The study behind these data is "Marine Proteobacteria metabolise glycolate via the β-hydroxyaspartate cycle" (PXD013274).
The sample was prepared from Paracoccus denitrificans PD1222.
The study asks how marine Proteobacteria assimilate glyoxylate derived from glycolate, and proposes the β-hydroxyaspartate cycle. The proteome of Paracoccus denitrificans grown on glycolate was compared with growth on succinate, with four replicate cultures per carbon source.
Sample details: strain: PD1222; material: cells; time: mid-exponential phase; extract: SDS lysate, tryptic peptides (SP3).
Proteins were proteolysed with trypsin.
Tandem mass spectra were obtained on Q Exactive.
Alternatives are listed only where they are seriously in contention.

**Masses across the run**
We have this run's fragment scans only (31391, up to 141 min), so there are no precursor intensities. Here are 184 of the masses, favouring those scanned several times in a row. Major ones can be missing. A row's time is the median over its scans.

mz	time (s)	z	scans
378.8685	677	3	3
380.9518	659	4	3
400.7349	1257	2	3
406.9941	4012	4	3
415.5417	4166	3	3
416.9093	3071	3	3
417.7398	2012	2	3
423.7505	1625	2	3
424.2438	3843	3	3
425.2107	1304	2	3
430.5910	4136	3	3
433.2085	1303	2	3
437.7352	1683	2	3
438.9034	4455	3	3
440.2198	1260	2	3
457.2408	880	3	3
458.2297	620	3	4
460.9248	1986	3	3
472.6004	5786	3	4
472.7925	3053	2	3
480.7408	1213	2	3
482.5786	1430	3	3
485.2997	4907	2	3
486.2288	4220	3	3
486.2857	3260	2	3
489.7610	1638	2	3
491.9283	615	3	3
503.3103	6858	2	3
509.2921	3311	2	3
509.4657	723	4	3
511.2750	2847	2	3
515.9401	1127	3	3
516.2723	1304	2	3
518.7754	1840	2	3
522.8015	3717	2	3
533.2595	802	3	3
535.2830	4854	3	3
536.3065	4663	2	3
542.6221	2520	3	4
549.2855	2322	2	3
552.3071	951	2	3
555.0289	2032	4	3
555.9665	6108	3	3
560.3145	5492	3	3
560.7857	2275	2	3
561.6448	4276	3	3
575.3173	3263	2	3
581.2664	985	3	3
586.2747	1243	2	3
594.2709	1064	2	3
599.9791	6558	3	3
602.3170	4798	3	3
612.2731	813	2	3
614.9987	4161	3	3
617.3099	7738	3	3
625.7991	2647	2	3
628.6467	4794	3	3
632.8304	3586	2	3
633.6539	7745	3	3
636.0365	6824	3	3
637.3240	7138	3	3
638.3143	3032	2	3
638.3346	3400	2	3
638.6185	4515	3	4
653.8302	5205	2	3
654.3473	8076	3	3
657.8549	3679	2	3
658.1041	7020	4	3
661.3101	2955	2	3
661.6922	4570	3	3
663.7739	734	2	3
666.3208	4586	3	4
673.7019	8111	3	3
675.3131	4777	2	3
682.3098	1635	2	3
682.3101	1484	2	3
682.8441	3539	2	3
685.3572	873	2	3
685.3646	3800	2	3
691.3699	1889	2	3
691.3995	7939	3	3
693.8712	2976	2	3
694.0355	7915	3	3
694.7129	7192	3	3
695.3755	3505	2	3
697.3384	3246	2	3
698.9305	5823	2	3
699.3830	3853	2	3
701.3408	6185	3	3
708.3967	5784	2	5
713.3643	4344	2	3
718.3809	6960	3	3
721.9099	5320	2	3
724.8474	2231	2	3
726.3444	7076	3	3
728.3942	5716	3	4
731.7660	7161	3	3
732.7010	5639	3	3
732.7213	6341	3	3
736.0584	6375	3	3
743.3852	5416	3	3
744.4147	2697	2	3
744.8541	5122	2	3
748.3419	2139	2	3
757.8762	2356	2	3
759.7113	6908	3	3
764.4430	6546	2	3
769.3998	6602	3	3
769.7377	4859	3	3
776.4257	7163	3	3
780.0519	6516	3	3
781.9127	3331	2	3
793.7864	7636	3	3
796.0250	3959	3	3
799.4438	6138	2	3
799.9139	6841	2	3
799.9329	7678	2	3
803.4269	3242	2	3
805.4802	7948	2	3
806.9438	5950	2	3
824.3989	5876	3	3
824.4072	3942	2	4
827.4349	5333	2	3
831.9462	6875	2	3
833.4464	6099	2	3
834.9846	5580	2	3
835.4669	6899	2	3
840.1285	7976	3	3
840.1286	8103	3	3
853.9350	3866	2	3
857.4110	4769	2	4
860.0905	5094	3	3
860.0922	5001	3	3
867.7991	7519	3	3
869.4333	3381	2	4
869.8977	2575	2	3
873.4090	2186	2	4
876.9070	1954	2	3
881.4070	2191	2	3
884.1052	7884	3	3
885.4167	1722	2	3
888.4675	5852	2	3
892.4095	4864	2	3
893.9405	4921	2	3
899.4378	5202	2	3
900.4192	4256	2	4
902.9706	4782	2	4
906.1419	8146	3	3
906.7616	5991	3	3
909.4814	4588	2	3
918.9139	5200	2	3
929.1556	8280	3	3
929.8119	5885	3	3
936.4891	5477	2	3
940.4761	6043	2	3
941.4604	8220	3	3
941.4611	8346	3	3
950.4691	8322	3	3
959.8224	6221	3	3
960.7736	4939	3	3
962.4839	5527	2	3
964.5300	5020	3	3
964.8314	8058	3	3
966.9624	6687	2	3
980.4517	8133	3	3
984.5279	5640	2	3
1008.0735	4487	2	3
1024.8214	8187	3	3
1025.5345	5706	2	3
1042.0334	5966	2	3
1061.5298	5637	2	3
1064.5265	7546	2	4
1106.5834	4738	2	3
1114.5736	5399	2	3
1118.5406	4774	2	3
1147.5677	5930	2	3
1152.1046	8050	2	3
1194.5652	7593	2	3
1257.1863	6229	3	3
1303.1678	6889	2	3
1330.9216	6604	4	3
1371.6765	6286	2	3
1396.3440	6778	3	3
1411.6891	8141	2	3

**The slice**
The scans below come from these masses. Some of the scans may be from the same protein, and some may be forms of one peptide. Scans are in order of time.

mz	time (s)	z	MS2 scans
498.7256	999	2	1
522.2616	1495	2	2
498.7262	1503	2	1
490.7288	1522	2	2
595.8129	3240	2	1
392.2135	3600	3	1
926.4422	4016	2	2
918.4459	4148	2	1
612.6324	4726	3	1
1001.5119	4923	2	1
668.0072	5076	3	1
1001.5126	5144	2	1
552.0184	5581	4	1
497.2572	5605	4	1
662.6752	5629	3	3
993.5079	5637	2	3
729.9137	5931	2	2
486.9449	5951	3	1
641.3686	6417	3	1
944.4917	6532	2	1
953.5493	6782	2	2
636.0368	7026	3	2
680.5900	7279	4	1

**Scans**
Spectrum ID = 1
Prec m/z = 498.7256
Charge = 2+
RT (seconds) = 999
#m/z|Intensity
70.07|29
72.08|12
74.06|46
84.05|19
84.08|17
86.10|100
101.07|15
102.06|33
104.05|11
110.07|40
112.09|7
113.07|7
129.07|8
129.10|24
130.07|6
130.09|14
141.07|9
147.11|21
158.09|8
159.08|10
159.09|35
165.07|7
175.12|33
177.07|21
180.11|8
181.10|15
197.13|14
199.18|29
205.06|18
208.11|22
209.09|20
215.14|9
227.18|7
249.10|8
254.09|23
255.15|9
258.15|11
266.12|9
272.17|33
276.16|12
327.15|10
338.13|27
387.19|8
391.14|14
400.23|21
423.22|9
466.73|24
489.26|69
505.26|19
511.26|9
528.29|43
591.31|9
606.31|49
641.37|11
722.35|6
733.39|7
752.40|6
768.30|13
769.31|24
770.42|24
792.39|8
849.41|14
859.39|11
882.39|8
Peak annotations:
| m/z | ion |
|---|---|
| 74.06 | Imm-T |
| 84.05 | Imm-E-H2O |
| 84.08 | Imm-K-NH3 |
| 101.07 | Imm-Q |
| 102.06 | Imm-E |
| 104.05 | Imm-M |
| 129.10 | y1-H2O+ |
| 130.09 | y1-NH3+ |
| 141.07 | b2-CH4SO+ |
| 147.11 | y1+ |
| 159.09 | Imm-W |
| 177.07 | a2+ |
| 205.06 | b2+ |
| 258.15 | y2-H2O+ |
| 276.16 | y2+ |
| 327.15 | b3-CH4SO+ |
| 387.19 | y3-NH3+ |
| 391.14 | b3+ |
| 466.73 | prec-CH4SO++ |
| 505.26 | y4+ |
| 606.31 | y5+ |
| 792.39 | y6+ |
| 849.41 | y7+ |
Likeliest peptide: M(ox)GWTTQEK
Certainty: very high, 99%
Protein: Malate dehydrogenase (mdh, A1AZH9)

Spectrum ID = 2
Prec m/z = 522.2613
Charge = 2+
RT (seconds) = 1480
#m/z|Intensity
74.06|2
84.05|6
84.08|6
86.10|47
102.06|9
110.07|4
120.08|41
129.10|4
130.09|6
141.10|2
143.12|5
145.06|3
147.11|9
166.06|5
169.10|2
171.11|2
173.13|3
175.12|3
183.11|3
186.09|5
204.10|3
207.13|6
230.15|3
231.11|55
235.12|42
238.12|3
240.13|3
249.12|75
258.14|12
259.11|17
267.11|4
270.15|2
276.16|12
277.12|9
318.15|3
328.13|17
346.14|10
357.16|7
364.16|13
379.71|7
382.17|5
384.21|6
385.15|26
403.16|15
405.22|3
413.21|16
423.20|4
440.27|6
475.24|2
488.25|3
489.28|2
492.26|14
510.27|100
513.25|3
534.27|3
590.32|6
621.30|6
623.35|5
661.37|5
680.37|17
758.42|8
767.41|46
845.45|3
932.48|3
Peak annotations:
| m/z | ion |
|---|---|
| 84.05 | Imm-E-H2O |
| 84.08 | Imm-K-NH3 |
| 86.10 | Imm-L/I |
| 102.06 | a1+ |
| 110.07 | Imm-H |
| 120.08 | Imm-F |
| 129.10 | y1-H2O+ |
| 130.09 | y1-NH3+ |
| 143.12 | GL-CO internal |
| 145.06 | SG internal |
| 147.11 | y1+ |
| 171.11 | GL internal |
| 207.13 | PH-CO internal |
| 235.12 | PH internal |
| 249.12 | a2+ |
| 258.14 | y2-H2O+ |
| 259.11 | b2-H2O+ |
| 267.11 | HE internal |
| 276.16 | y2+ |
| 277.12 | b2+ |
| 346.14 | b3-H2O+ |
| 364.16 | PHE internal |
| 384.21 | y7++ |
| 403.16 | b4-H2O+ |
| 413.21 | y3+ |
| 492.26 | y4-H2O+ |
| 510.27 | y4+ |
| 513.25 | prec-H2O++ |
| 623.35 | y5+ |
| 680.37 | y6+ |
| 767.41 | y7+ |
Likeliest peptide: EFSGLPHEK
Certainty: very high, 99%
Protein: Malate dehydrogenase (mdh, A1AZH9)

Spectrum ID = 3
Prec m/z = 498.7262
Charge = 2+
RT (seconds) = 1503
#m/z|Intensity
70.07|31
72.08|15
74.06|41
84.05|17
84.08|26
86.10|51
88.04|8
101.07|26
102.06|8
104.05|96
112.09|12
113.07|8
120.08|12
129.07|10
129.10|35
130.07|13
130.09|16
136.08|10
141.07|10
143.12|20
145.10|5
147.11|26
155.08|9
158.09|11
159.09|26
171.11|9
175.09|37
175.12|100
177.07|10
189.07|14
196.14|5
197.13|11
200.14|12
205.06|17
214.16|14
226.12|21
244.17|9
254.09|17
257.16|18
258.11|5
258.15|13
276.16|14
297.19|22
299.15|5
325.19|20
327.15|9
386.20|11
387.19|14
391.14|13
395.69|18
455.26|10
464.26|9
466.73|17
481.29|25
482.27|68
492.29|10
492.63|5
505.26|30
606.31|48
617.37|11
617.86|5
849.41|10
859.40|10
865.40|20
Same precursor as scan 1, but 8 min later. Shared peaks include scan 1's b2+, b3+, y1+, y2+, y4+, y5+ and y7+.
Peak annotations:
| m/z | ion |
|---|---|
| 74.06 | Imm-T |
| 84.05 | Imm-E-H2O |
| 84.08 | Imm-K-NH3 |
| 101.07 | Imm-Q |
| 102.06 | Imm-E |
| 104.05 | Imm-M |
| 129.10 | y1-H2O+ |
| 130.09 | y1-NH3+ |
| 141.07 | b2-CH4SO+ |
| 147.11 | y1+ |
| 159.09 | Imm-W |
| 177.07 | a2+ |
| 205.06 | b2+ |
| 258.15 | y2-H2O+ |
| 276.16 | y2+ |
| 327.15 | b3-CH4SO+ |
| 386.20 | y3-H2O+ |
| 387.19 | y3-NH3+ |
| 391.14 | b3+ |
| 466.73 | prec-CH4SO++ |
| 505.26 | y4+ |
| 606.31 | y5+ |
| 849.41 | y7+ |
Likeliest peptide: M(ox)GWTTQEK
Certainty: very high, 99%
Protein: Malate dehydrogenase (mdh, A1AZH9)

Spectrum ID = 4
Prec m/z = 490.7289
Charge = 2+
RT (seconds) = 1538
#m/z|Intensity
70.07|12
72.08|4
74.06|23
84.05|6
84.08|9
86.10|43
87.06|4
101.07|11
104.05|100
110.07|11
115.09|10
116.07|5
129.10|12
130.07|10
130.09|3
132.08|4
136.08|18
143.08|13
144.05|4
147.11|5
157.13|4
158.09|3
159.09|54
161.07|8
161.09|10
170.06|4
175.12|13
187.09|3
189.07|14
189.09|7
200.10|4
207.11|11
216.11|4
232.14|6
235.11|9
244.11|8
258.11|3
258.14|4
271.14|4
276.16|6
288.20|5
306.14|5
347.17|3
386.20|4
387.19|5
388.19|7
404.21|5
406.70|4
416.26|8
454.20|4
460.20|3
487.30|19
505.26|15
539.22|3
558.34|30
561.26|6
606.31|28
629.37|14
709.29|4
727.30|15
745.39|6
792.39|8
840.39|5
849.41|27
Compared with scan 1, this peptide measures about 15.99 Da lighter. Recurring here: that scan's y1+, y2+, y4+, y5+, y6+ and y7+. Moved by the same mass: scan 1's b2+ to 189.07.
Peak annotations:
| m/z | ion |
|---|---|
| 74.06 | Imm-T |
| 84.05 | Imm-E-H2O |
| 84.08 | Imm-K-NH3 |
| 101.07 | Imm-Q |
| 104.05 | Imm-M |
| 129.10 | y1-H2O+ |
| 130.09 | y1-NH3+ |
| 147.11 | y1+ |
| 159.09 | Imm-W |
| 161.07 | a2+ |
| 189.07 | b2+ |
| 216.11 | GW-CO internal |
| 244.11 | GW internal |
| 258.11 | QE internal |
| 258.14 | y2-H2O+ |
| 276.16 | y2+ |
| 386.20 | y3-H2O+ |
| 387.19 | y3-NH3+ |
| 388.19 | y6-NH3++ |
| 404.21 | y3+ |
| 460.20 | TTQE internal |
| 505.26 | y4+ |
| 606.31 | y5+ |
| 792.39 | y6+ |
| 849.41 | y7+ |
Likeliest peptide: MGWTTQEK
Certainty: very high, 99%
Protein: Malate dehydrogenase (mdh, A1AZH9)
Further peaks fit a co-eluting peptide: TSGAHTGDIAAAQLR, 3+, precursor 490.26. Ions: y1+ 175.12, b2+ 189.09, y2+ 288.20, y3+ 416.26, b5+ 454.20, y4+ 487.30, y5+ 558.34, y6+ 629.37, b8+ 727.30, b9+ 840.39

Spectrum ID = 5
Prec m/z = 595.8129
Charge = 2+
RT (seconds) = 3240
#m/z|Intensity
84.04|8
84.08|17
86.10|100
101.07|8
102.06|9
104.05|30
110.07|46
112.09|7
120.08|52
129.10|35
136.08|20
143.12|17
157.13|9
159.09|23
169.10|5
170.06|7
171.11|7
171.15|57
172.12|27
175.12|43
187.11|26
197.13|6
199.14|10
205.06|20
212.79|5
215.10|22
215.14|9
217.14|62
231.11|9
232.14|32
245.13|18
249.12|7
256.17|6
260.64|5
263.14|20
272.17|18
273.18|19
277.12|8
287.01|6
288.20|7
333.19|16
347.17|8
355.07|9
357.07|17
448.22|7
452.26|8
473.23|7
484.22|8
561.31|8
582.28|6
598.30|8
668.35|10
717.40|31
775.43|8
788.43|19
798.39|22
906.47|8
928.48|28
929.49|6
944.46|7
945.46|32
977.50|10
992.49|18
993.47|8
Peak annotations:
| m/z | ion |
|---|---|
| 86.10 | Imm-L/I |
| 104.05 | Imm-M |
| 112.09 | Imm-R-NH3 |
| 171.15 | a2+ |
| 175.12 | y1+ |
| 199.14 | b2+ |
| 256.17 | b3+ |
| 333.19 | y3+ |
| 561.31 | y5+ |
| 717.40 | y7+ |
| 788.43 | y8+ |
| 945.46 | b10+ |
| 992.49 | y10+ |
Likeliest peptide: VVGM(ox)AGVLDSAR
Certainty: very high, 99%
Protein: Malate dehydrogenase (mdh, A1AZH9)

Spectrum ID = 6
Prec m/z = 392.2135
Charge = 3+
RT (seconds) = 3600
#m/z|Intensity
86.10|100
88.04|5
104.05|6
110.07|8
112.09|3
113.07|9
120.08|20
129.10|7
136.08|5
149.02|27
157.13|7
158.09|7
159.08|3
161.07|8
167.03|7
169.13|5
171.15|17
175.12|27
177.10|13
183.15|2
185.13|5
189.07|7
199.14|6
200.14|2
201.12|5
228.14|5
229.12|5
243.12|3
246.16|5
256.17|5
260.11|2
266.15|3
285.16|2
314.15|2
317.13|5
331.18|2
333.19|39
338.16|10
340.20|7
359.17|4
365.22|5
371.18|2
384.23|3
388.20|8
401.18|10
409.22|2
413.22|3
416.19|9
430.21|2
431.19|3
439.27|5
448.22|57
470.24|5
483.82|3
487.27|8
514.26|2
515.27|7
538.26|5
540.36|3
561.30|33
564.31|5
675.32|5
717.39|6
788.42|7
Compared with scan 5, this peptide measures about 15.99 Da lighter. Recurring here: scan 5's b2+, b3+, y1+, y3+, y5+, y7+ and y8+.
Peak annotations:
| m/z | ion |
|---|---|
| 86.10 | Imm-L/I |
| 88.04 | Imm-D |
| 104.05 | Imm-M |
| 112.09 | Imm-R-NH3 |
| 158.09 | y1-NH3+ |
| 159.08 | SA internal |
| 161.07 | GM-CO internal |
| 171.15 | a2+ |
| 175.12 | y1+ |
| 189.07 | GM internal |
| 199.14 | b2+ |
| 201.12 | LD-CO internal |
| 228.14 | AGV internal |
| 229.12 | LD internal |
| 246.16 | y2+ |
| 256.17 | b3+ |
| 260.11 | GMA internal |
| 317.13 | GMAG internal |
| 333.19 | y3+ |
| 359.17 | VGMA internal |
| 430.21 | y4-H2O+ |
| 431.19 | y4-NH3+ |
| 448.22 | y4+ |
| 487.27 | a6+ |
| 515.27 | b6+ |
| 561.30 | y5+ |
| 717.39 | y7+ |
| 788.42 | y8+ |
Likeliest peptide: VVGMAGVLDSAR
Certainty: very high, 99%
Protein: Malate dehydrogenase (mdh, A1AZH9)

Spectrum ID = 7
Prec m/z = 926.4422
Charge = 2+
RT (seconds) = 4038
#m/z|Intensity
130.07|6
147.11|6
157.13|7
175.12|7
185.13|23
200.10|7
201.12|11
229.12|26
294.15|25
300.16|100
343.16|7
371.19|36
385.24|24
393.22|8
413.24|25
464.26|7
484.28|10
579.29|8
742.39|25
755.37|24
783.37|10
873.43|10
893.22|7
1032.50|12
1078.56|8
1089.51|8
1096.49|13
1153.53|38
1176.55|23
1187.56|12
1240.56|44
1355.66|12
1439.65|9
Peak annotations:
| m/z | ion |
|---|---|
| 147.11 | y1+ |
| 157.13 | a2+ |
| 185.13 | b2+ |
| 200.10 | AQ internal |
| 201.12 | LD-CO internal |
| 229.12 | LD internal |
| 294.15 | y2+ |
| 300.16 | b3+ |
| 385.24 | a4+ |
| 393.22 | y3+ |
| 413.24 | b4+ |
| 464.26 | y4+ |
| 484.28 | b5+ |
| 579.29 | y5+ |
| 783.37 | y7+ |
| 1032.50 | y10-CH4SO+ |
| 1096.49 | y10+ |
| 1153.53 | y11+ |
| 1176.55 | y12-CH4SO+ |
| 1240.56 | y12+ |
| 1439.65 | y14+ |
Likeliest peptide: ALDIAQSGPSEGFDAVM(ox)K
Certainty: very high, 99%
Protein: Malate dehydrogenase (mdh, A1AZH9)

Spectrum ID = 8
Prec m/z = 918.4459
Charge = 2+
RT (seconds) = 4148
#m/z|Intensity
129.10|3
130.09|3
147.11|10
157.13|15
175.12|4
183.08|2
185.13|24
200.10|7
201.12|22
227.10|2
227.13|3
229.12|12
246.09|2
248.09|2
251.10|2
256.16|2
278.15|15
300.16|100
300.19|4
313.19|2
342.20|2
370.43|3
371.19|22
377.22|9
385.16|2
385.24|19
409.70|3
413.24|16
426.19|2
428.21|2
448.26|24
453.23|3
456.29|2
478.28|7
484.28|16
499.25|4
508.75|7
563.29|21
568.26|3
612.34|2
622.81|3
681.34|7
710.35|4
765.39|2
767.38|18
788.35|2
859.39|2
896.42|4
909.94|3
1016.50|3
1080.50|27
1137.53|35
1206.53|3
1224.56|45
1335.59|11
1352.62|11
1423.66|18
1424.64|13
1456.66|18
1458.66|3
Against scan 7, the neutral mass is about 15.99 Da lighter. Shared peaks include scan 7's b2+, b3+, b4+, b5+ and y1+. Shifted by that mass: that scan's y2+ to 278.15, y3+ to 377.22, y4+ to 448.26, y5+ to 563.29, y7+ to 767.38.
Peak annotations:
| m/z | ion |
|---|---|
| 129.10 | y1-H2O+ |
| 130.09 | y1-NH3+ |
| 147.11 | y1+ |
| 157.13 | a2+ |
| 185.13 | b2+ |
| 200.10 | AQ internal |
| 201.12 | LD-CO internal |
| 229.12 | LD internal |
| 278.15 | y2+ |
| 300.16 | b3+ |
| 313.19 | IAQ internal |
| 342.20 | LDI internal |
| 377.22 | y3+ |
| 385.24 | a4+ |
| 413.24 | b4+ |
| 428.21 | DIAQ internal |
| 448.26 | y4+ |
| 484.28 | b5+ |
| 563.29 | y5+ |
| 612.34 | b6+ |
| 710.35 | y6+ |
| 767.38 | y7+ |
| 896.42 | y8+ |
| 1080.50 | y10+ |
| 1137.53 | y11+ |
| 1224.56 | y12+ |
| 1335.59 | y13-NH3+ |
| 1352.62 | y13+ |
| 1423.66 | y14+ |
Likeliest peptide: ALDIAQSGPSEGFDAVMK
Certainty: very high, 99%
Protein: Malate dehydrogenase (mdh, A1AZH9)

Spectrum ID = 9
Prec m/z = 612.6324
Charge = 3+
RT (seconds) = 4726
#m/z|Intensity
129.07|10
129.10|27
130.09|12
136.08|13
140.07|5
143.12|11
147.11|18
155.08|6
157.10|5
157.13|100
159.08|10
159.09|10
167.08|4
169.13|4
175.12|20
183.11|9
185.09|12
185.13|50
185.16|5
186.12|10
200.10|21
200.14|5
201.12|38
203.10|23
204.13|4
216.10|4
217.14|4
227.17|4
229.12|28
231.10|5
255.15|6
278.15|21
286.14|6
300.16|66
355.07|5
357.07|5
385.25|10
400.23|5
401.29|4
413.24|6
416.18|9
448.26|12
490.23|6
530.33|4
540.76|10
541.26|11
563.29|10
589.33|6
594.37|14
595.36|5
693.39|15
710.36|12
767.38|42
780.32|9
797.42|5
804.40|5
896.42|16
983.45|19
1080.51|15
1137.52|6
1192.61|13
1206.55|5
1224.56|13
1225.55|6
Same neutral mass as scan 8, in a different charge state, but 10 min later. The peaks in common include scan 8's y4+, y5+, y6+, y7+, y8+, y10+, y11+ and y12+.
Peak annotations:
| m/z | ion |
|---|---|
| 129.10 | y1-H2O+ |
| 130.09 | y1-NH3+ |
| 147.11 | y1+ |
| 155.08 | GP internal |
| 157.10 | PS-CO internal |
| 157.13 | a2+ |
| 167.08 | PS-H2O internal |
| 185.09 | PS internal |
| 185.13 | b2+ |
| 200.10 | AQ internal |
| 201.12 | LD-CO internal |
| 216.10 | QS internal |
| 229.12 | LD internal |
| 278.15 | y2+ |
| 286.14 | DAV internal |
| 300.16 | b3+ |
| 385.25 | a4+ |
| 413.24 | b4+ |
| 448.26 | y4+ |
| 540.76 | y10++ |
| 541.26 | y10++ M+1 |
| 563.29 | y5+ |
| 710.36 | y6+ |
| 767.38 | y7+ |
| 896.42 | y8+ |
| 983.45 | y9+ |
| 1080.51 | y10+ |
| 1137.52 | y11+ |
| 1206.55 | y12-H2O+ |
| 1224.56 | y12+ |
Likeliest peptide: ALDIAQSGPSEGFDAVMK
Certainty: very high, 99%
Protein: Malate dehydrogenase (mdh, A1AZH9)

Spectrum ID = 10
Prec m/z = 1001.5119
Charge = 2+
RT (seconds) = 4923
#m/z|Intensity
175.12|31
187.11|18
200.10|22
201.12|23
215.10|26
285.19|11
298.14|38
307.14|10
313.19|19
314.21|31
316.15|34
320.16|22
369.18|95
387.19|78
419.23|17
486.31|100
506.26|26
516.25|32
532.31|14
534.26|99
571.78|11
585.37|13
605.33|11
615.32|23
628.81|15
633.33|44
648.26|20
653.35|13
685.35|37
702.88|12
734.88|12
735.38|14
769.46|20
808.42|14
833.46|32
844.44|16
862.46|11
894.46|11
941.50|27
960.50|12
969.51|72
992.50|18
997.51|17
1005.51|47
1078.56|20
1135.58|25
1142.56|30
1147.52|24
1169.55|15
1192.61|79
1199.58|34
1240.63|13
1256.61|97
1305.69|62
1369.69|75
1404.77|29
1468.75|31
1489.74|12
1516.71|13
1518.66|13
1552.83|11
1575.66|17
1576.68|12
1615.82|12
Peak annotations:
| m/z | ion |
|---|---|
| 175.12 | y1+ |
| 187.11 | a2+ |
| 201.12 | VT internal |
| 215.10 | b2+ |
| 298.14 | b3-H2O+ |
| 316.15 | b3+ |
| 320.16 | TAF internal |
| 369.18 | b4-H2O+ |
| 387.19 | b4+ |
| 419.23 | VTAF internal |
| 486.31 | y4+ |
| 506.26 | a5+ |
| 516.25 | b5-H2O+ |
| 534.26 | b5+ |
| 571.78 | y10++ |
| 585.37 | y5+ |
| 605.33 | a6+ |
| 615.32 | b6-H2O+ |
| 628.81 | y12++ |
| 633.33 | b6+ |
| 653.35 | y13-CH4SO++ |
| 685.35 | y13++ |
| 702.88 | y14-CH4SO++ |
| 734.88 | y14++ |
| 735.38 | y14++ M+1 |
| 769.46 | y7-CH4SO+ |
| 808.42 | y15++ |
| 833.46 | y7+ |
| 862.46 | y17-CH4SO++ |
| 894.46 | y17++ |
| 941.50 | y9-CH4SO+ |
| 969.51 | prec-CH4SO++ |
| 992.50 | prec-H2O++ |
| 997.51 | b10+ |
| 1005.51 | y9+ |
| 1078.56 | y10-CH4SO+ |
| 1135.58 | y11-CH4SO+ |
| 1142.56 | y10+ |
| 1169.55 | b12+ |
| 1192.61 | y12-CH4SO+ |
| 1199.58 | y11+ |
| 1256.61 | y12+ |
| 1305.69 | y13-CH4SO+ |
| 1369.69 | y13+ |
| 1404.77 | y14-CH4SO+ |
| 1468.75 | y14+ |
| 1516.71 | b15+ |
| 1615.82 | y15+ |
Likeliest peptide: DVTAFVLGGHGDTM(ox)VPLTR
Certainty: very high, 99%
Protein: Malate dehydrogenase (mdh, A1AZH9)

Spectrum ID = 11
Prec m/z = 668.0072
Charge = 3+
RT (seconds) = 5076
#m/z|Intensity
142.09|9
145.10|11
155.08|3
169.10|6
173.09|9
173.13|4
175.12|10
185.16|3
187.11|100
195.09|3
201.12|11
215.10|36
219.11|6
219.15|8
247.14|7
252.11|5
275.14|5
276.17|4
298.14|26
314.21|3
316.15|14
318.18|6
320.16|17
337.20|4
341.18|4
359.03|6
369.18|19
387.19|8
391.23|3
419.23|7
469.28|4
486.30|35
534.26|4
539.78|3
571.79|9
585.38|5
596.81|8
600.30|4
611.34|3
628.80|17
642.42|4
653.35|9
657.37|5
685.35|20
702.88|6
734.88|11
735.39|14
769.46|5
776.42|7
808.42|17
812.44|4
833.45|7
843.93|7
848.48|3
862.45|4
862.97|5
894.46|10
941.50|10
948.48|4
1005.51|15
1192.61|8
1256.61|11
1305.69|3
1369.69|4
The same neutral mass as scan 10, at another charge, but 3 min later. Shared peaks include scan 10's y10++, y12+, y12++, y13+, y13++, y14++, y15++ and y17++.
Peak annotations:
| m/z | ion |
|---|---|
| 145.10 | TA-CO internal |
| 155.08 | TA-H2O internal |
| 173.09 | TA internal |
| 173.13 | VT-CO internal |
| 175.12 | y1+ |
| 187.11 | a2+ |
| 195.09 | GH internal |
| 201.12 | VT internal |
| 215.10 | b2+ |
| 219.11 | AF internal |
| 219.15 | FV-CO internal |
| 247.14 | FV internal |
| 252.11 | GGH internal |
| 276.17 | y2+ |
| 298.14 | b3-H2O+ |
| 316.15 | b3+ |
| 318.18 | AFV internal |
| 320.16 | TAF internal |
| 369.18 | b4-H2O+ |
| 387.19 | b4+ |
| 419.23 | VTAF internal |
| 469.28 | y4-NH3+ |
| 486.30 | y4+ |
| 534.26 | b5+ |
| 539.78 | y10-CH4SO++ |
| 571.79 | y10++ |
| 585.38 | y5+ |
| 596.81 | y12-CH4SO++ |
| 600.30 | y11++ |
| 628.80 | y12++ |
| 653.35 | y13-CH4SO++ |
| 685.35 | y13++ |
| 702.88 | y14-CH4SO++ |
| 734.88 | y14++ |
| 735.39 | y14++ M+1 |
| 769.46 | y7-CH4SO+ |
| 776.42 | y15-CH4SO++ |
| 808.42 | y15++ |
| 833.45 | y7+ |
| 843.93 | y16++ |
| 894.46 | y17++ |
| 941.50 | y9-CH4SO+ |
| 948.48 | y8+ |
| 1005.51 | y9+ |
| 1192.61 | y12-CH4SO+ |
| 1256.61 | y12+ |
| 1305.69 | y13-CH4SO+ |
| 1369.69 | y13+ |
Likeliest peptide: DVTAFVLGGHGDTM(ox)VPLTR
Certainty: very high, 99%
Protein: Malate dehydrogenase (mdh, A1AZH9)

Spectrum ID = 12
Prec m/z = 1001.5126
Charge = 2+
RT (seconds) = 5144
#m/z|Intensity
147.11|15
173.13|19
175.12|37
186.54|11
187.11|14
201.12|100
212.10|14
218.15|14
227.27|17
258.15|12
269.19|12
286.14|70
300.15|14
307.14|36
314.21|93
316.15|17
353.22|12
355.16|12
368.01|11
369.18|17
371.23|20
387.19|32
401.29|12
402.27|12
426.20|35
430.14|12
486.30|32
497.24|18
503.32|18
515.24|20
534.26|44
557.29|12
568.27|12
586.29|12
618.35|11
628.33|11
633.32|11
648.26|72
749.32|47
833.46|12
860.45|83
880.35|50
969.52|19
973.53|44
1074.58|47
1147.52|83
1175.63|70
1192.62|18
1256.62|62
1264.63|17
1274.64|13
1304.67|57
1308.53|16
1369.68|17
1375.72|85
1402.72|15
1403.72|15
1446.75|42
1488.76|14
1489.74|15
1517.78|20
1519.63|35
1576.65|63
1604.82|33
The same precursor as scan 10, but 4 min later. Recurring here: scan 10's b4+, b5+, b6+, y1+, y4+, y7+, y12+ and y13+.
Peak annotations:
| m/z | ion |
|---|---|
| 175.12 | y1+ |
| 187.11 | a2+ |
| 316.15 | b3+ |
| 369.18 | b4-H2O+ |
| 387.19 | b4+ |
| 486.30 | y4+ |
| 534.26 | b5+ |
| 633.32 | b6+ |
| 833.46 | y7+ |
| 860.45 | b9+ |
| 1256.62 | y12+ |
| 1369.68 | y13+ |
Likeliest peptide: DVTAFVLGGHGDTM(ox)VPLTR
Certainty: high, 90%
Protein: Malate dehydrogenase (mdh, A1AZH9)

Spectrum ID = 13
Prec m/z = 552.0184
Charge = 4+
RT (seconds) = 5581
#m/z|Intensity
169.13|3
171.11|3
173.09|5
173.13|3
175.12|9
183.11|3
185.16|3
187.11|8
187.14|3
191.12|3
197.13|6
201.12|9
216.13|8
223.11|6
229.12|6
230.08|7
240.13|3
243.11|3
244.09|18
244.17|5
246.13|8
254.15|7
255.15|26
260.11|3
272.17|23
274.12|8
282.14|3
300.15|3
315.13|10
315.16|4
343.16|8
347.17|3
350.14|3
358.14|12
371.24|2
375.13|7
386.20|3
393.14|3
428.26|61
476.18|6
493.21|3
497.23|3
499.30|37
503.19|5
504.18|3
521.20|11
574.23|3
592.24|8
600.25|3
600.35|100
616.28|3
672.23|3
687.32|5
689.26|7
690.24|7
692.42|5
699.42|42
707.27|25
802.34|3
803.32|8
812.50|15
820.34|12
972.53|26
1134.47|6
Peak annotations:
| m/z | ion |
|---|---|
| 169.13 | VP-CO internal |
| 173.09 | TA internal |
| 173.13 | VT-CO internal |
| 175.12 | y1+ |
| 183.11 | VT-H2O internal |
| 197.13 | VP internal |
| 201.12 | VT internal |
| 229.12 | DI internal |
| 230.08 | ND internal |
| 243.11 | b3+ |
| 244.09 | GAD internal |
| 246.13 | C(cam)I-CO internal |
| 254.15 | GVP internal |
| 255.15 | y2-NH3+ |
| 260.11 | VC(cam) internal |
| 272.17 | y2+ |
| 274.12 | C(cam)I internal |
| 300.15 | ADI internal |
| 315.13 | AGAD internal |
| 343.16 | GADV internal |
| 350.14 | DYA internal |
| 358.14 | b4+ |
| 371.24 | y3+ |
| 375.13 | DVC(cam) internal |
| 393.14 | NDY internal |
| 428.26 | y4+ |
| 493.21 | a5+ |
| 499.30 | y5+ |
| 503.19 | b5-H2O+ |
| 504.18 | b5-NH3+ |
| 521.20 | b5+ |
| 574.23 | b6-H2O+ |
| 592.24 | b6+ |
| 600.35 | y6+ |
| 689.26 | b7-H2O+ |
| 690.24 | b7-NH3+ |
| 699.42 | y7+ |
| 707.27 | b7+ |
| 802.34 | b8-H2O+ |
| 803.32 | b8-NH3+ |
| 812.50 | y8+ |
| 820.34 | b8+ |
| 972.53 | y9+ |
| 1134.47 | b12+ |
Likeliest peptide: GANDYADIAGADVC(cam)IVTAGVPR
Certainty: very high, 99%
Protein: Malate dehydrogenase (mdh, A1AZH9)

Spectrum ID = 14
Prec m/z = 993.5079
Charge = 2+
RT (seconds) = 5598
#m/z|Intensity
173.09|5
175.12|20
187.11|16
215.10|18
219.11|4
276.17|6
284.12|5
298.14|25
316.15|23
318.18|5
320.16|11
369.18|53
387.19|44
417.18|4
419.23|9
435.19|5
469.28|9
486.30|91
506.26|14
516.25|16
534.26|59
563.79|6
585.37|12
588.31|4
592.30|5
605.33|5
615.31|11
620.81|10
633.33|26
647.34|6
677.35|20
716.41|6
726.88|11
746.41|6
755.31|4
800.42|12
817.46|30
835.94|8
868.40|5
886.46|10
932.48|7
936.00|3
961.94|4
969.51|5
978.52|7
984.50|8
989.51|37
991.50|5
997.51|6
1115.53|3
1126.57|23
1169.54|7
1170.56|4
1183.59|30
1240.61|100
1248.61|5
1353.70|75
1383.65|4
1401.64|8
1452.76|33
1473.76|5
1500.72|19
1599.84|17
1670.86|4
Relative to scan 11, the neutral mass is about 16.00 Da lighter. The peaks in common include that scan's b2+, b3+, b4+, b5+, y1+, y2+, y4+ and y5+. Moved by the same mass, divided by the ion's charge: scan 11's y7+ to 817.46, y8+ to 932.48, y9+ to 989.51, y10++ to 563.79, y11++ to 592.30.
Peak annotations:
| m/z | ion |
|---|---|
| 173.09 | TA internal |
| 175.12 | y1+ |
| 187.11 | a2+ |
| 215.10 | b2+ |
| 219.11 | AF internal |
| 276.17 | y2+ |
| 298.14 | b3-H2O+ |
| 316.15 | b3+ |
| 318.18 | AFV internal |
| 320.16 | TAF internal |
| 369.18 | b4-H2O+ |
| 387.19 | b4+ |
| 419.23 | VTAF internal |
| 469.28 | y4-NH3+ |
| 486.30 | y4+ |
| 506.26 | a5+ |
| 516.25 | b5-H2O+ |
| 534.26 | b5+ |
| 563.79 | y10++ |
| 585.37 | y5+ |
| 592.30 | y11++ |
| 605.33 | a6+ |
| 615.31 | b6-H2O+ |
| 620.81 | y12++ |
| 633.33 | b6+ |
| 677.35 | y13++ |
| 716.41 | y6+ |
| 726.88 | y14++ |
| 746.41 | b7+ |
| 800.42 | y15++ |
| 817.46 | y7+ |
| 835.94 | y16++ |
| 886.46 | y17++ |
| 932.48 | y8+ |
| 936.00 | y18++ |
| 969.51 | a10+ |
| 984.50 | prec-H2O++ |
| 989.51 | y9+ |
| 997.51 | b10+ |
| 1126.57 | y10+ |
| 1183.59 | y11+ |
| 1240.61 | y12+ |
| 1353.70 | y13+ |
| 1383.65 | b14-H2O+ |
| 1401.64 | b14+ |
| 1452.76 | y14+ |
| 1500.72 | b15+ |
| 1599.84 | y15+ |
| 1670.86 | y16+ |
Likeliest peptide: DVTAFVLGGHGDTMVPLTR
Certainty: very high, 99%
Protein: Malate dehydrogenase (mdh, A1AZH9)

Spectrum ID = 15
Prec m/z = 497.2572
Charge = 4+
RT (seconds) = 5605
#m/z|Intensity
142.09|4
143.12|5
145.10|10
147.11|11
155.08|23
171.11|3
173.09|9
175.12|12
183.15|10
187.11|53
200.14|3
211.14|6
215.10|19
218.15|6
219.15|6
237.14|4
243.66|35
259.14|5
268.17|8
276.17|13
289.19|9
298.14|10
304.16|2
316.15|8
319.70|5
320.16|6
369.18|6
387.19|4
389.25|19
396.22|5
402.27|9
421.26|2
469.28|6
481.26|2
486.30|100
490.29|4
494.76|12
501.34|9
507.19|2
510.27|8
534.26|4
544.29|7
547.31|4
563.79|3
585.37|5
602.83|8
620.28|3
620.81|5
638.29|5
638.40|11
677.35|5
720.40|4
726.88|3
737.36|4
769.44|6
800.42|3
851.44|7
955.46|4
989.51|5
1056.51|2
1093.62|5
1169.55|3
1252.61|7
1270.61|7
Same neutral mass as scan 14, at another charge and at about the same time. Shared peaks include that scan's y4+, y5+, y9+, y10++, y12++, y13++, y14++ and y15++.
Peak annotations:
| m/z | ion |
|---|---|
| 143.12 | LG-CO internal |
| 145.10 | TA-CO internal |
| 155.08 | TA-H2O internal |
| 171.11 | LG internal |
| 173.09 | TA internal |
| 175.12 | y1+ |
| 183.15 | PL-CO internal |
| 187.11 | a2+ |
| 211.14 | PL internal |
| 215.10 | b2+ |
| 243.66 | y4++ |
| 259.14 | y2-NH3+ |
| 276.17 | y2+ |
| 298.14 | b3-H2O+ |
| 316.15 | b3+ |
| 320.16 | TAF internal |
| 369.18 | b4-H2O+ |
| 387.19 | b4+ |
| 389.25 | y3+ |
| 469.28 | y4-NH3+ |
| 486.30 | y4+ |
| 534.26 | b5+ |
| 563.79 | y10++ |
| 585.37 | y5+ |
| 620.81 | y12++ |
| 677.35 | y13++ |
| 726.88 | y14++ |
| 800.42 | y15++ |
| 989.51 | y9+ |
| 1169.55 | b12+ |
| 1252.61 | b13-H2O+ |
| 1270.61 | b13+ |
Likeliest peptide: DVTAFVLGGHGDTMVPLTR
Certainty: very high, 99%
Protein: Malate dehydrogenase (mdh, A1AZH9)

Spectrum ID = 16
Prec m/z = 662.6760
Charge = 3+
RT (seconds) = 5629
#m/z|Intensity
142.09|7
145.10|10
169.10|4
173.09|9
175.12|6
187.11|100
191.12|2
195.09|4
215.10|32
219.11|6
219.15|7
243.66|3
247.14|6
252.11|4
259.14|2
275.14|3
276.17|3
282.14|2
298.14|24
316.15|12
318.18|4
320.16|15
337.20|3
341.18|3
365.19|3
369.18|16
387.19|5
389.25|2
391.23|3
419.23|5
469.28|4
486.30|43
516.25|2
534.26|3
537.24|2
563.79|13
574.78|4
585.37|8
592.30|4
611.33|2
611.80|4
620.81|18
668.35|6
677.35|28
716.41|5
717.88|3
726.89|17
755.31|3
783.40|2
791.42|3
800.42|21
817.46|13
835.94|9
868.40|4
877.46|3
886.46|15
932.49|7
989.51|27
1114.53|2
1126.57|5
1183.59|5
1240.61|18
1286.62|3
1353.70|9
Same neutral mass as scan 14, at another charge. Shared peaks include scan 14's y12+, y12++, y13+, y13++, y14++, y15++, y16++ and y17++.
Peak annotations:
| m/z | ion |
|---|---|
| 145.10 | TA-CO internal |
| 173.09 | TA internal |
| 175.12 | y1+ |
| 187.11 | a2+ |
| 191.12 | AF-CO internal |
| 195.09 | GH internal |
| 215.10 | b2+ |
| 219.11 | AF internal |
| 219.15 | FV-CO internal |
| 243.66 | y4++ |
| 247.14 | FV internal |
| 252.11 | GGH internal |
| 259.14 | y2-NH3+ |
| 276.17 | y2+ |
| 298.14 | b3-H2O+ |
| 316.15 | b3+ |
| 318.18 | AFV internal |
| 320.16 | TAF internal |
| 365.19 | LGGH internal |
| 369.18 | b4-H2O+ |
| 387.19 | b4+ |
| 389.25 | y3+ |
| 419.23 | VTAF internal |
| 469.28 | y4-NH3+ |
| 486.30 | y4+ |
| 516.25 | b5-H2O+ |
| 534.26 | b5+ |
| 563.79 | y10++ |
| 585.37 | y5+ |
| 592.30 | y11++ |
| 611.80 | y12-H2O++ |
| 620.81 | y12++ |
| 668.35 | y13-H2O++ |
| 677.35 | y13++ |
| 716.41 | y6+ |
| 717.88 | y14-H2O++ |
| 726.89 | y14++ |
| 791.42 | y15-H2O++ |
| 800.42 | y15++ |
| 817.46 | y7+ |
| 835.94 | y16++ |
| 877.46 | y17-H2O++ |
| 886.46 | y17++ |
| 932.49 | y8+ |
| 989.51 | y9+ |
| 1126.57 | y10+ |
| 1183.59 | y11+ |
| 1240.61 | y12+ |
| 1353.70 | y13+ |
Likeliest peptide: DVTAFVLGGHGDTMVPLTR
Certainty: very high, 99%
Protein: Malate dehydrogenase (mdh, A1AZH9)

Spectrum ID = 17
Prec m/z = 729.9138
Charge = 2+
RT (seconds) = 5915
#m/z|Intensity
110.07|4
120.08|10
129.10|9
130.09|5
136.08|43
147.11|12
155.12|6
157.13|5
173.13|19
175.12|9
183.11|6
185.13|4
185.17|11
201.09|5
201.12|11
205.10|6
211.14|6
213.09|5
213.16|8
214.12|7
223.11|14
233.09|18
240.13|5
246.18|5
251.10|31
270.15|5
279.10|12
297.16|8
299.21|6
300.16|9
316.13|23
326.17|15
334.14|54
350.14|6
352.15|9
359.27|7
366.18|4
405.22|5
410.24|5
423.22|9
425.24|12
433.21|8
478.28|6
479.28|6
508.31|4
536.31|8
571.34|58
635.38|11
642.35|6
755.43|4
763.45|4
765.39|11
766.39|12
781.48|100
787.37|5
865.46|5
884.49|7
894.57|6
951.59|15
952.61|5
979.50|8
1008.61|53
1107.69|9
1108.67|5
Peak annotations:
| m/z | ion |
|---|---|
| 129.10 | y1-H2O+ |
| 130.09 | y1-NH3+ |
| 136.08 | Imm-Y |
| 147.11 | y1+ |
| 173.13 | TV-CO internal |
| 183.11 | TV-H2O internal |
| 185.17 | LV-CO internal |
| 201.12 | TV internal |
| 211.14 | IP internal |
| 213.09 | PD internal |
| 213.16 | LV internal |
| 214.12 | VGG internal |
| 223.11 | a2+ |
| 233.09 | b2-H2O+ |
| 246.18 | y2+ |
| 251.10 | b2+ |
| 326.17 | LPD internal |
| 334.14 | b3-H2O+ |
| 352.15 | b3+ |
| 359.27 | y3+ |
| 423.22 | PLPD internal |
| 425.24 | PDLV internal |
| 433.21 | b4-H2O+ |
| 536.31 | PLPDL internal |
| 571.34 | y5+ |
| 635.38 | PLPDLV internal |
| 781.48 | y7+ |
| 894.57 | y8+ |
| 951.59 | y9+ |
| 1008.61 | y10+ |
Likeliest peptide: YSTVGGIPLPDLVK
Certainty: very high, 99%
Protein: Malate dehydrogenase (mdh, A1AZH9)

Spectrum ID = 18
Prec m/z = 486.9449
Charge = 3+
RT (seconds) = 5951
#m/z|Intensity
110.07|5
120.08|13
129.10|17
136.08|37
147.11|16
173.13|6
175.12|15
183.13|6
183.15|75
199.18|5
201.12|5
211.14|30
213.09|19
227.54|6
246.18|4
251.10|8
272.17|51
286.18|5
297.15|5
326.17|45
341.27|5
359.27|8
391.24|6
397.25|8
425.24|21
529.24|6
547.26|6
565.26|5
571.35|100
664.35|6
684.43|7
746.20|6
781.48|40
The same neutral mass as scan 17, at another charge. The peaks in common include scan 17's b2+, y1+, y2+, y3+, y5+ and y7+.
Peak annotations:
| m/z | ion |
|---|---|
| 129.10 | y1-H2O+ |
| 136.08 | Imm-Y |
| 147.11 | y1+ |
| 173.13 | TV-CO internal |
| 183.15 | IP-CO internal |
| 201.12 | TV internal |
| 211.14 | IP internal |
| 213.09 | PD internal |
| 246.18 | y2+ |
| 251.10 | b2+ |
| 286.18 | y5++ |
| 326.17 | LPD internal |
| 359.27 | y3+ |
| 391.24 | y7++ |
| 425.24 | PDLV internal |
| 547.26 | b6-H2O+ |
| 565.26 | b6+ |
| 571.35 | y5+ |
| 684.43 | y6+ |
| 781.48 | y7+ |
Likeliest peptide: YSTVGGIPLPDLVK
Certainty: very high, 99%
Protein: Malate dehydrogenase (mdh, A1AZH9)

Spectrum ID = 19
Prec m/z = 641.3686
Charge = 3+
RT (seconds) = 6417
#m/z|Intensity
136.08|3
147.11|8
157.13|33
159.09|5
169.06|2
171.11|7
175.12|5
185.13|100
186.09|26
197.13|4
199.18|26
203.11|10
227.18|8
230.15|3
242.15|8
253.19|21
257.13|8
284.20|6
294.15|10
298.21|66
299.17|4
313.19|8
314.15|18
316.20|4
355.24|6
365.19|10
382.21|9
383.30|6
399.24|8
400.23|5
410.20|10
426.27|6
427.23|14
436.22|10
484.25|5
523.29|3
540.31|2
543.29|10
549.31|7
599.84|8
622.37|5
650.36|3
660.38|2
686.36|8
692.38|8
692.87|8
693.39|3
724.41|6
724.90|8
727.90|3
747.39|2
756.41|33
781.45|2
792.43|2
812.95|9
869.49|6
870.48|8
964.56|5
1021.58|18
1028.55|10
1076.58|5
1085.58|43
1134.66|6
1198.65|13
Peak annotations:
| m/z | ion |
|---|---|
| 147.11 | y1+ |
| 157.13 | a2+ |
| 171.11 | IG internal |
| 185.13 | b2+ |
| 186.09 | GQ internal |
| 199.18 | LI-CO internal |
| 227.18 | LI internal |
| 230.15 | y2-CH4SO+ |
| 242.15 | QI internal |
| 257.13 | AGQ internal |
| 284.20 | LIG internal |
| 294.15 | y2+ |
| 298.21 | b3+ |
| 299.17 | GQI internal |
| 314.15 | GAGQ internal |
| 355.24 | ALIG internal |
| 365.19 | y3+ |
| 427.23 | y8-NH3++ |
| 436.22 | y4+ |
| 543.29 | y11++ |
| 549.31 | y5+ |
| 599.84 | y12++ |
| 622.37 | y6-CH4SO+ |
| 660.38 | y14-CH4SO++ |
| 686.36 | y6+ |
| 692.38 | y14++ |
| 692.87 | y14++ M+1 |
| 724.41 | y16-CH4SO++ |
| 724.90 | y16-CH4SO++ M+1 |
| 727.90 | y15++ |
| 747.39 | y16-H2O++ |
| 756.41 | y16++ |
| 812.95 | y17++ |
| 869.49 | y18++ |
| 870.48 | y8+ |
| 964.56 | y10-CH4SO+ |
| 1021.58 | y11-CH4SO+ |
| 1028.55 | y10+ |
| 1085.58 | y11+ |
| 1134.66 | y12-CH4SO+ |
| 1198.65 | y12+ |
Likeliest peptide: IALIGAGQIGGTLAHLAAM(ox)K
Certainty: very high, 99%
Protein: Malate dehydrogenase (mdh, A1AZH9)

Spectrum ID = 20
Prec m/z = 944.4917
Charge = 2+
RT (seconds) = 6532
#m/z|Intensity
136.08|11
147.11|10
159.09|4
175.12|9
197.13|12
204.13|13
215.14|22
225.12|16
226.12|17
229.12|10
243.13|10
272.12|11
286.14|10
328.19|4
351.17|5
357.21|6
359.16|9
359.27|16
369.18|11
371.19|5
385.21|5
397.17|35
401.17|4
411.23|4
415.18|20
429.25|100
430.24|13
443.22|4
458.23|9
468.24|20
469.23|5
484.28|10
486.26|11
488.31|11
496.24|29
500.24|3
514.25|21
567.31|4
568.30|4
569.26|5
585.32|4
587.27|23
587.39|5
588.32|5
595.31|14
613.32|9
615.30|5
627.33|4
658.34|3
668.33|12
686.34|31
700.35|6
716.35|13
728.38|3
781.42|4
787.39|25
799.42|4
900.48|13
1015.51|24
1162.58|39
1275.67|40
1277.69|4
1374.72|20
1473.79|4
Peak annotations:
| m/z | ion |
|---|---|
| 147.11 | y1+ |
| 204.13 | y2+ |
| 215.14 | a2+ |
| 225.12 | b2-H2O+ |
| 226.12 | PQ internal |
| 229.12 | DI internal |
| 243.13 | b2+ |
| 272.12 | GDV internal |
| 286.14 | LGD internal |
| 359.16 | AEGT internal |
| 371.19 | GDVV internal |
| 385.21 | LGDV internal |
| 397.17 | b4-H2O+ |
| 415.18 | b4+ |
| 429.25 | y4+ |
| 486.26 | a5+ |
| 496.24 | b5-H2O+ |
| 514.25 | b5+ |
| 585.32 | a6+ |
| 595.31 | b6-H2O+ |
| 613.32 | b6+ |
| 716.35 | y7+ |
| 787.39 | y8+ |
| 900.48 | y9+ |
| 1015.51 | y10+ |
| 1162.58 | y11+ |
| 1275.67 | y12+ |
| 1374.72 | y13+ |
| 1473.79 | y14+ |
Likeliest peptide: ELGDVVLFDIAEGTPQGK
Certainty: very high, 99%
Protein: Malate dehydrogenase (mdh, A1AZH9)

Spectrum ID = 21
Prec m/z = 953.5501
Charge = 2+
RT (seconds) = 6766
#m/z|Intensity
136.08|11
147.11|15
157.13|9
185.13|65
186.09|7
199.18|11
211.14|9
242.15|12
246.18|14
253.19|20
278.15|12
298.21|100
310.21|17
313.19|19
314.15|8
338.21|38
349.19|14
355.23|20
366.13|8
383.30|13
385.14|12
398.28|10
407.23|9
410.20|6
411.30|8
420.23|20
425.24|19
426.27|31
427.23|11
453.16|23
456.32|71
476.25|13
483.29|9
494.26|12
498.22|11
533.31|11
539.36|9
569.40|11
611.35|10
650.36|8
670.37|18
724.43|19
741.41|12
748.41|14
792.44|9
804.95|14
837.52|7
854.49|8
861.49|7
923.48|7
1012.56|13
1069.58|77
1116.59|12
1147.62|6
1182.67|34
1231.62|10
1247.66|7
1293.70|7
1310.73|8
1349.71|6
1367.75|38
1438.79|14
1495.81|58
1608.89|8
Against scan 19, the neutral mass is about 16.00 Da lighter. Recurring here: scan 19's b2+, b3+ and y1+. Shifted by that mass: scan 19's y2+ to 278.15, y3+ to 349.19, y4+ to 420.23, y5+ to 533.31, y6+ to 670.37.
Peak annotations:
| m/z | ion |
|---|---|
| 147.11 | y1+ |
| 157.13 | a2+ |
| 185.13 | b2+ |
| 186.09 | GQ internal |
| 242.15 | QI internal |
| 278.15 | y2+ |
| 298.21 | b3+ |
| 314.15 | GAGQ internal |
| 349.19 | y3+ |
| 355.23 | ALIG internal |
| 383.30 | a4+ |
| 411.30 | b4+ |
| 420.23 | y4+ |
| 533.31 | y5+ |
| 539.36 | b6+ |
| 670.37 | y6+ |
| 724.43 | b8+ |
| 741.41 | y7+ |
| 748.41 | y16++ |
| 804.95 | y17++ |
| 837.52 | b9+ |
| 854.49 | y8+ |
| 861.49 | y18++ |
| 1012.56 | y10+ |
| 1069.58 | y11+ |
| 1182.67 | y12+ |
| 1293.70 | y13-NH3+ |
| 1310.73 | y13+ |
| 1367.75 | y14+ |
| 1438.79 | y15+ |
| 1495.81 | y16+ |
| 1608.89 | y17+ |
Likeliest peptide: IALIGAGQIGGTLAHLAAMK
Certainty: very high, 99%
Protein: Malate dehydrogenase (mdh, A1AZH9)

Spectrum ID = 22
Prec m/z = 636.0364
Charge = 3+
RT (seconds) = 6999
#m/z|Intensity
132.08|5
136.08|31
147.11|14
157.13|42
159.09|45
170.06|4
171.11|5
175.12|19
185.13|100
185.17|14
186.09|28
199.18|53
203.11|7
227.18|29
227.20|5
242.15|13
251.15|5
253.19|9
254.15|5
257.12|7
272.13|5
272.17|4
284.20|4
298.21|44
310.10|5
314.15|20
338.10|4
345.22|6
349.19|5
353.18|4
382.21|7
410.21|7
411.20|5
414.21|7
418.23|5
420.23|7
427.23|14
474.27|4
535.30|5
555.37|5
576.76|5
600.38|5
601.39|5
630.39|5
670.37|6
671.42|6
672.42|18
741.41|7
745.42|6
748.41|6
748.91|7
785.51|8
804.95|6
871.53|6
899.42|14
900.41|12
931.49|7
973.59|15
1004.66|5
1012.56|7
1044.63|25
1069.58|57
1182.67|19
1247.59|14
Same neutral mass as scan 21, at another charge, but 4 min later. The peaks in common include scan 21's y4+, y6+, y7+, y10+, y11+, y12+, y16++ and y17++.
Peak annotations:
| m/z | ion |
|---|---|
| 147.11 | y1+ |
| 157.13 | a2+ |
| 185.13 | b2+ |
| 186.09 | GAG internal |
| 242.15 | IGA internal |
| 257.12 | AGQ internal |
| 284.20 | LIG internal |
| 298.21 | b3+ |
| 314.15 | GAGQ internal |
| 349.19 | y3+ |
| 420.23 | y4+ |
| 535.30 | y11++ |
| 670.37 | y6+ |
| 741.41 | y7+ |
| 748.41 | y16++ |
| 748.91 | y16++ M+1 |
| 804.95 | y17++ |
| 1012.56 | y10+ |
| 1069.58 | y11+ |
| 1182.67 | y12+ |
Likeliest peptide: IALIGAGQIGGTLAHLAAMK
Certainty: very high, 99%
Protein: Malate dehydrogenase (mdh, A1AZH9)

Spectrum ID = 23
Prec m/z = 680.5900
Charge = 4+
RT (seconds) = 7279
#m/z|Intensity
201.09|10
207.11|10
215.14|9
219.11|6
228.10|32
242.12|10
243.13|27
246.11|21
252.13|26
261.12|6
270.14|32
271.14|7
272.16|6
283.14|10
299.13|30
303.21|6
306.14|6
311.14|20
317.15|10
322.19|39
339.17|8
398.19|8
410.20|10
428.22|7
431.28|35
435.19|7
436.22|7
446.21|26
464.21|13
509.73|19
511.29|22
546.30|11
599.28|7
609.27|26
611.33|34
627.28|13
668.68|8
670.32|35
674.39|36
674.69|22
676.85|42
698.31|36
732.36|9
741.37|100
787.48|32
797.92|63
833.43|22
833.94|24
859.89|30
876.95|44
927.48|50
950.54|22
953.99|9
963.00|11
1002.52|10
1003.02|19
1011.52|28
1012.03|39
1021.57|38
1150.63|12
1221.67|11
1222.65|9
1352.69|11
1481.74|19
Peak annotations:
| m/z | ion |
|---|---|
| 201.09 | AE internal |
| 215.14 | IE-CO internal |
| 219.11 | AF internal |
| 228.10 | b3-H2O+ |
| 243.13 | IE internal |
| 246.11 | b3+ |
| 252.13 | PAT-H2O internal |
| 270.14 | PAT internal |
| 283.14 | FY-CO internal |
| 299.13 | b4-H2O+ |
| 303.21 | y2+ |
| 306.14 | SAF internal |
| 311.14 | FY internal |
| 317.15 | b4+ |
| 428.22 | PATSA internal |
| 431.28 | y3+ |
| 435.19 | AEAY internal |
| 436.22 | a5+ |
| 446.21 | b5-H2O+ |
| 464.21 | b5+ |
| 511.29 | y8++ |
| 546.30 | y4+ |
| 599.28 | a6+ |
| 609.27 | b6-H2O+ |
| 611.33 | y10++ |
| 627.28 | b6+ |
| 670.32 | a7+ |
| 674.39 | y5+ |
| 674.69 | y18+++ |
| 676.85 | y11++ |
| 698.31 | b7+ |
| 732.36 | y12-H2O++ |
| 741.37 | y12++ |
| 787.48 | y6+ |
| 797.92 | y13++ |
| 833.43 | y14++ |
| 876.95 | y15++ |
| 927.48 | y16++ |
| 950.54 | y7+ |
| 953.99 | y17-H2O++ |
| 963.00 | y17++ |
| 1002.52 | y18-H2O++ |
| 1003.02 | y18-NH3++ |
| 1011.52 | y18++ |
| 1021.57 | y8+ |
| 1150.63 | y9+ |
| 1221.67 | y10+ |
| 1352.69 | y11+ |
| 1481.74 | y12+ |
Likeliest peptide: TGSAFYAPATSAIEMAEAYLKDQKR
Certainty: very high, 99%
Protein: Malate dehydrogenase (mdh, A1AZH9)

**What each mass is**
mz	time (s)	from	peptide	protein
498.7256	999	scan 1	M(ox)GWTTQEK	mdh
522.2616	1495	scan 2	EFSGLPHEK	mdh
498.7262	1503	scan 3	M(ox)GWTTQEK	mdh
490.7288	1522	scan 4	MGWTTQEK	mdh
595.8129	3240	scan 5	VVGM(ox)AGVLDSAR	mdh
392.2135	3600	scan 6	VVGMAGVLDSAR	mdh
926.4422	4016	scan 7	ALDIAQSGPSEGFDAVM(ox)K	mdh
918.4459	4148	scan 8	ALDIAQSGPSEGFDAVMK	mdh
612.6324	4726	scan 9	ALDIAQSGPSEGFDAVMK	mdh
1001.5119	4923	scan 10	DVTAFVLGGHGDTM(ox)VPLTR	mdh
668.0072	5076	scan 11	DVTAFVLGGHGDTM(ox)VPLTR	mdh
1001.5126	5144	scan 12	DVTAFVLGGHGDTM(ox)VPLTR	mdh
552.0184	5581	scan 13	GANDYADIAGADVC(cam)IVTAGVPR	mdh
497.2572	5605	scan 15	DVTAFVLGGHGDTMVPLTR	mdh
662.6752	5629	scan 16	DVTAFVLGGHGDTMVPLTR	mdh
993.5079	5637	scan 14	DVTAFVLGGHGDTMVPLTR	mdh
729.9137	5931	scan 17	YSTVGGIPLPDLVK	mdh
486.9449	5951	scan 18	YSTVGGIPLPDLVK	mdh
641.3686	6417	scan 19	IALIGAGQIGGTLAHLAAM(ox)K	mdh
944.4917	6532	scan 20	ELGDVVLFDIAEGTPQGK	mdh
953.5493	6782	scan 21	IALIGAGQIGGTLAHLAAMK	mdh
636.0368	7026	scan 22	IALIGAGQIGGTLAHLAAMK	mdh
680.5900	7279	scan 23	TGSAFYAPATSAIEMAEAYLKDQKR	mdh

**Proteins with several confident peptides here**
- Scans 1, 2, 3, 4, 5, 6, 7, 8, 9, 10, 11, 12, 13, 14, 15, 16, 17, 18, 19, 20, 21, 22 and 23: 10 peptides of Malate dehydrogenase (mdh, A1AZH9). These scans cover residues 6-83, 132-152, 167-207 and 228-252 of its 320 residues.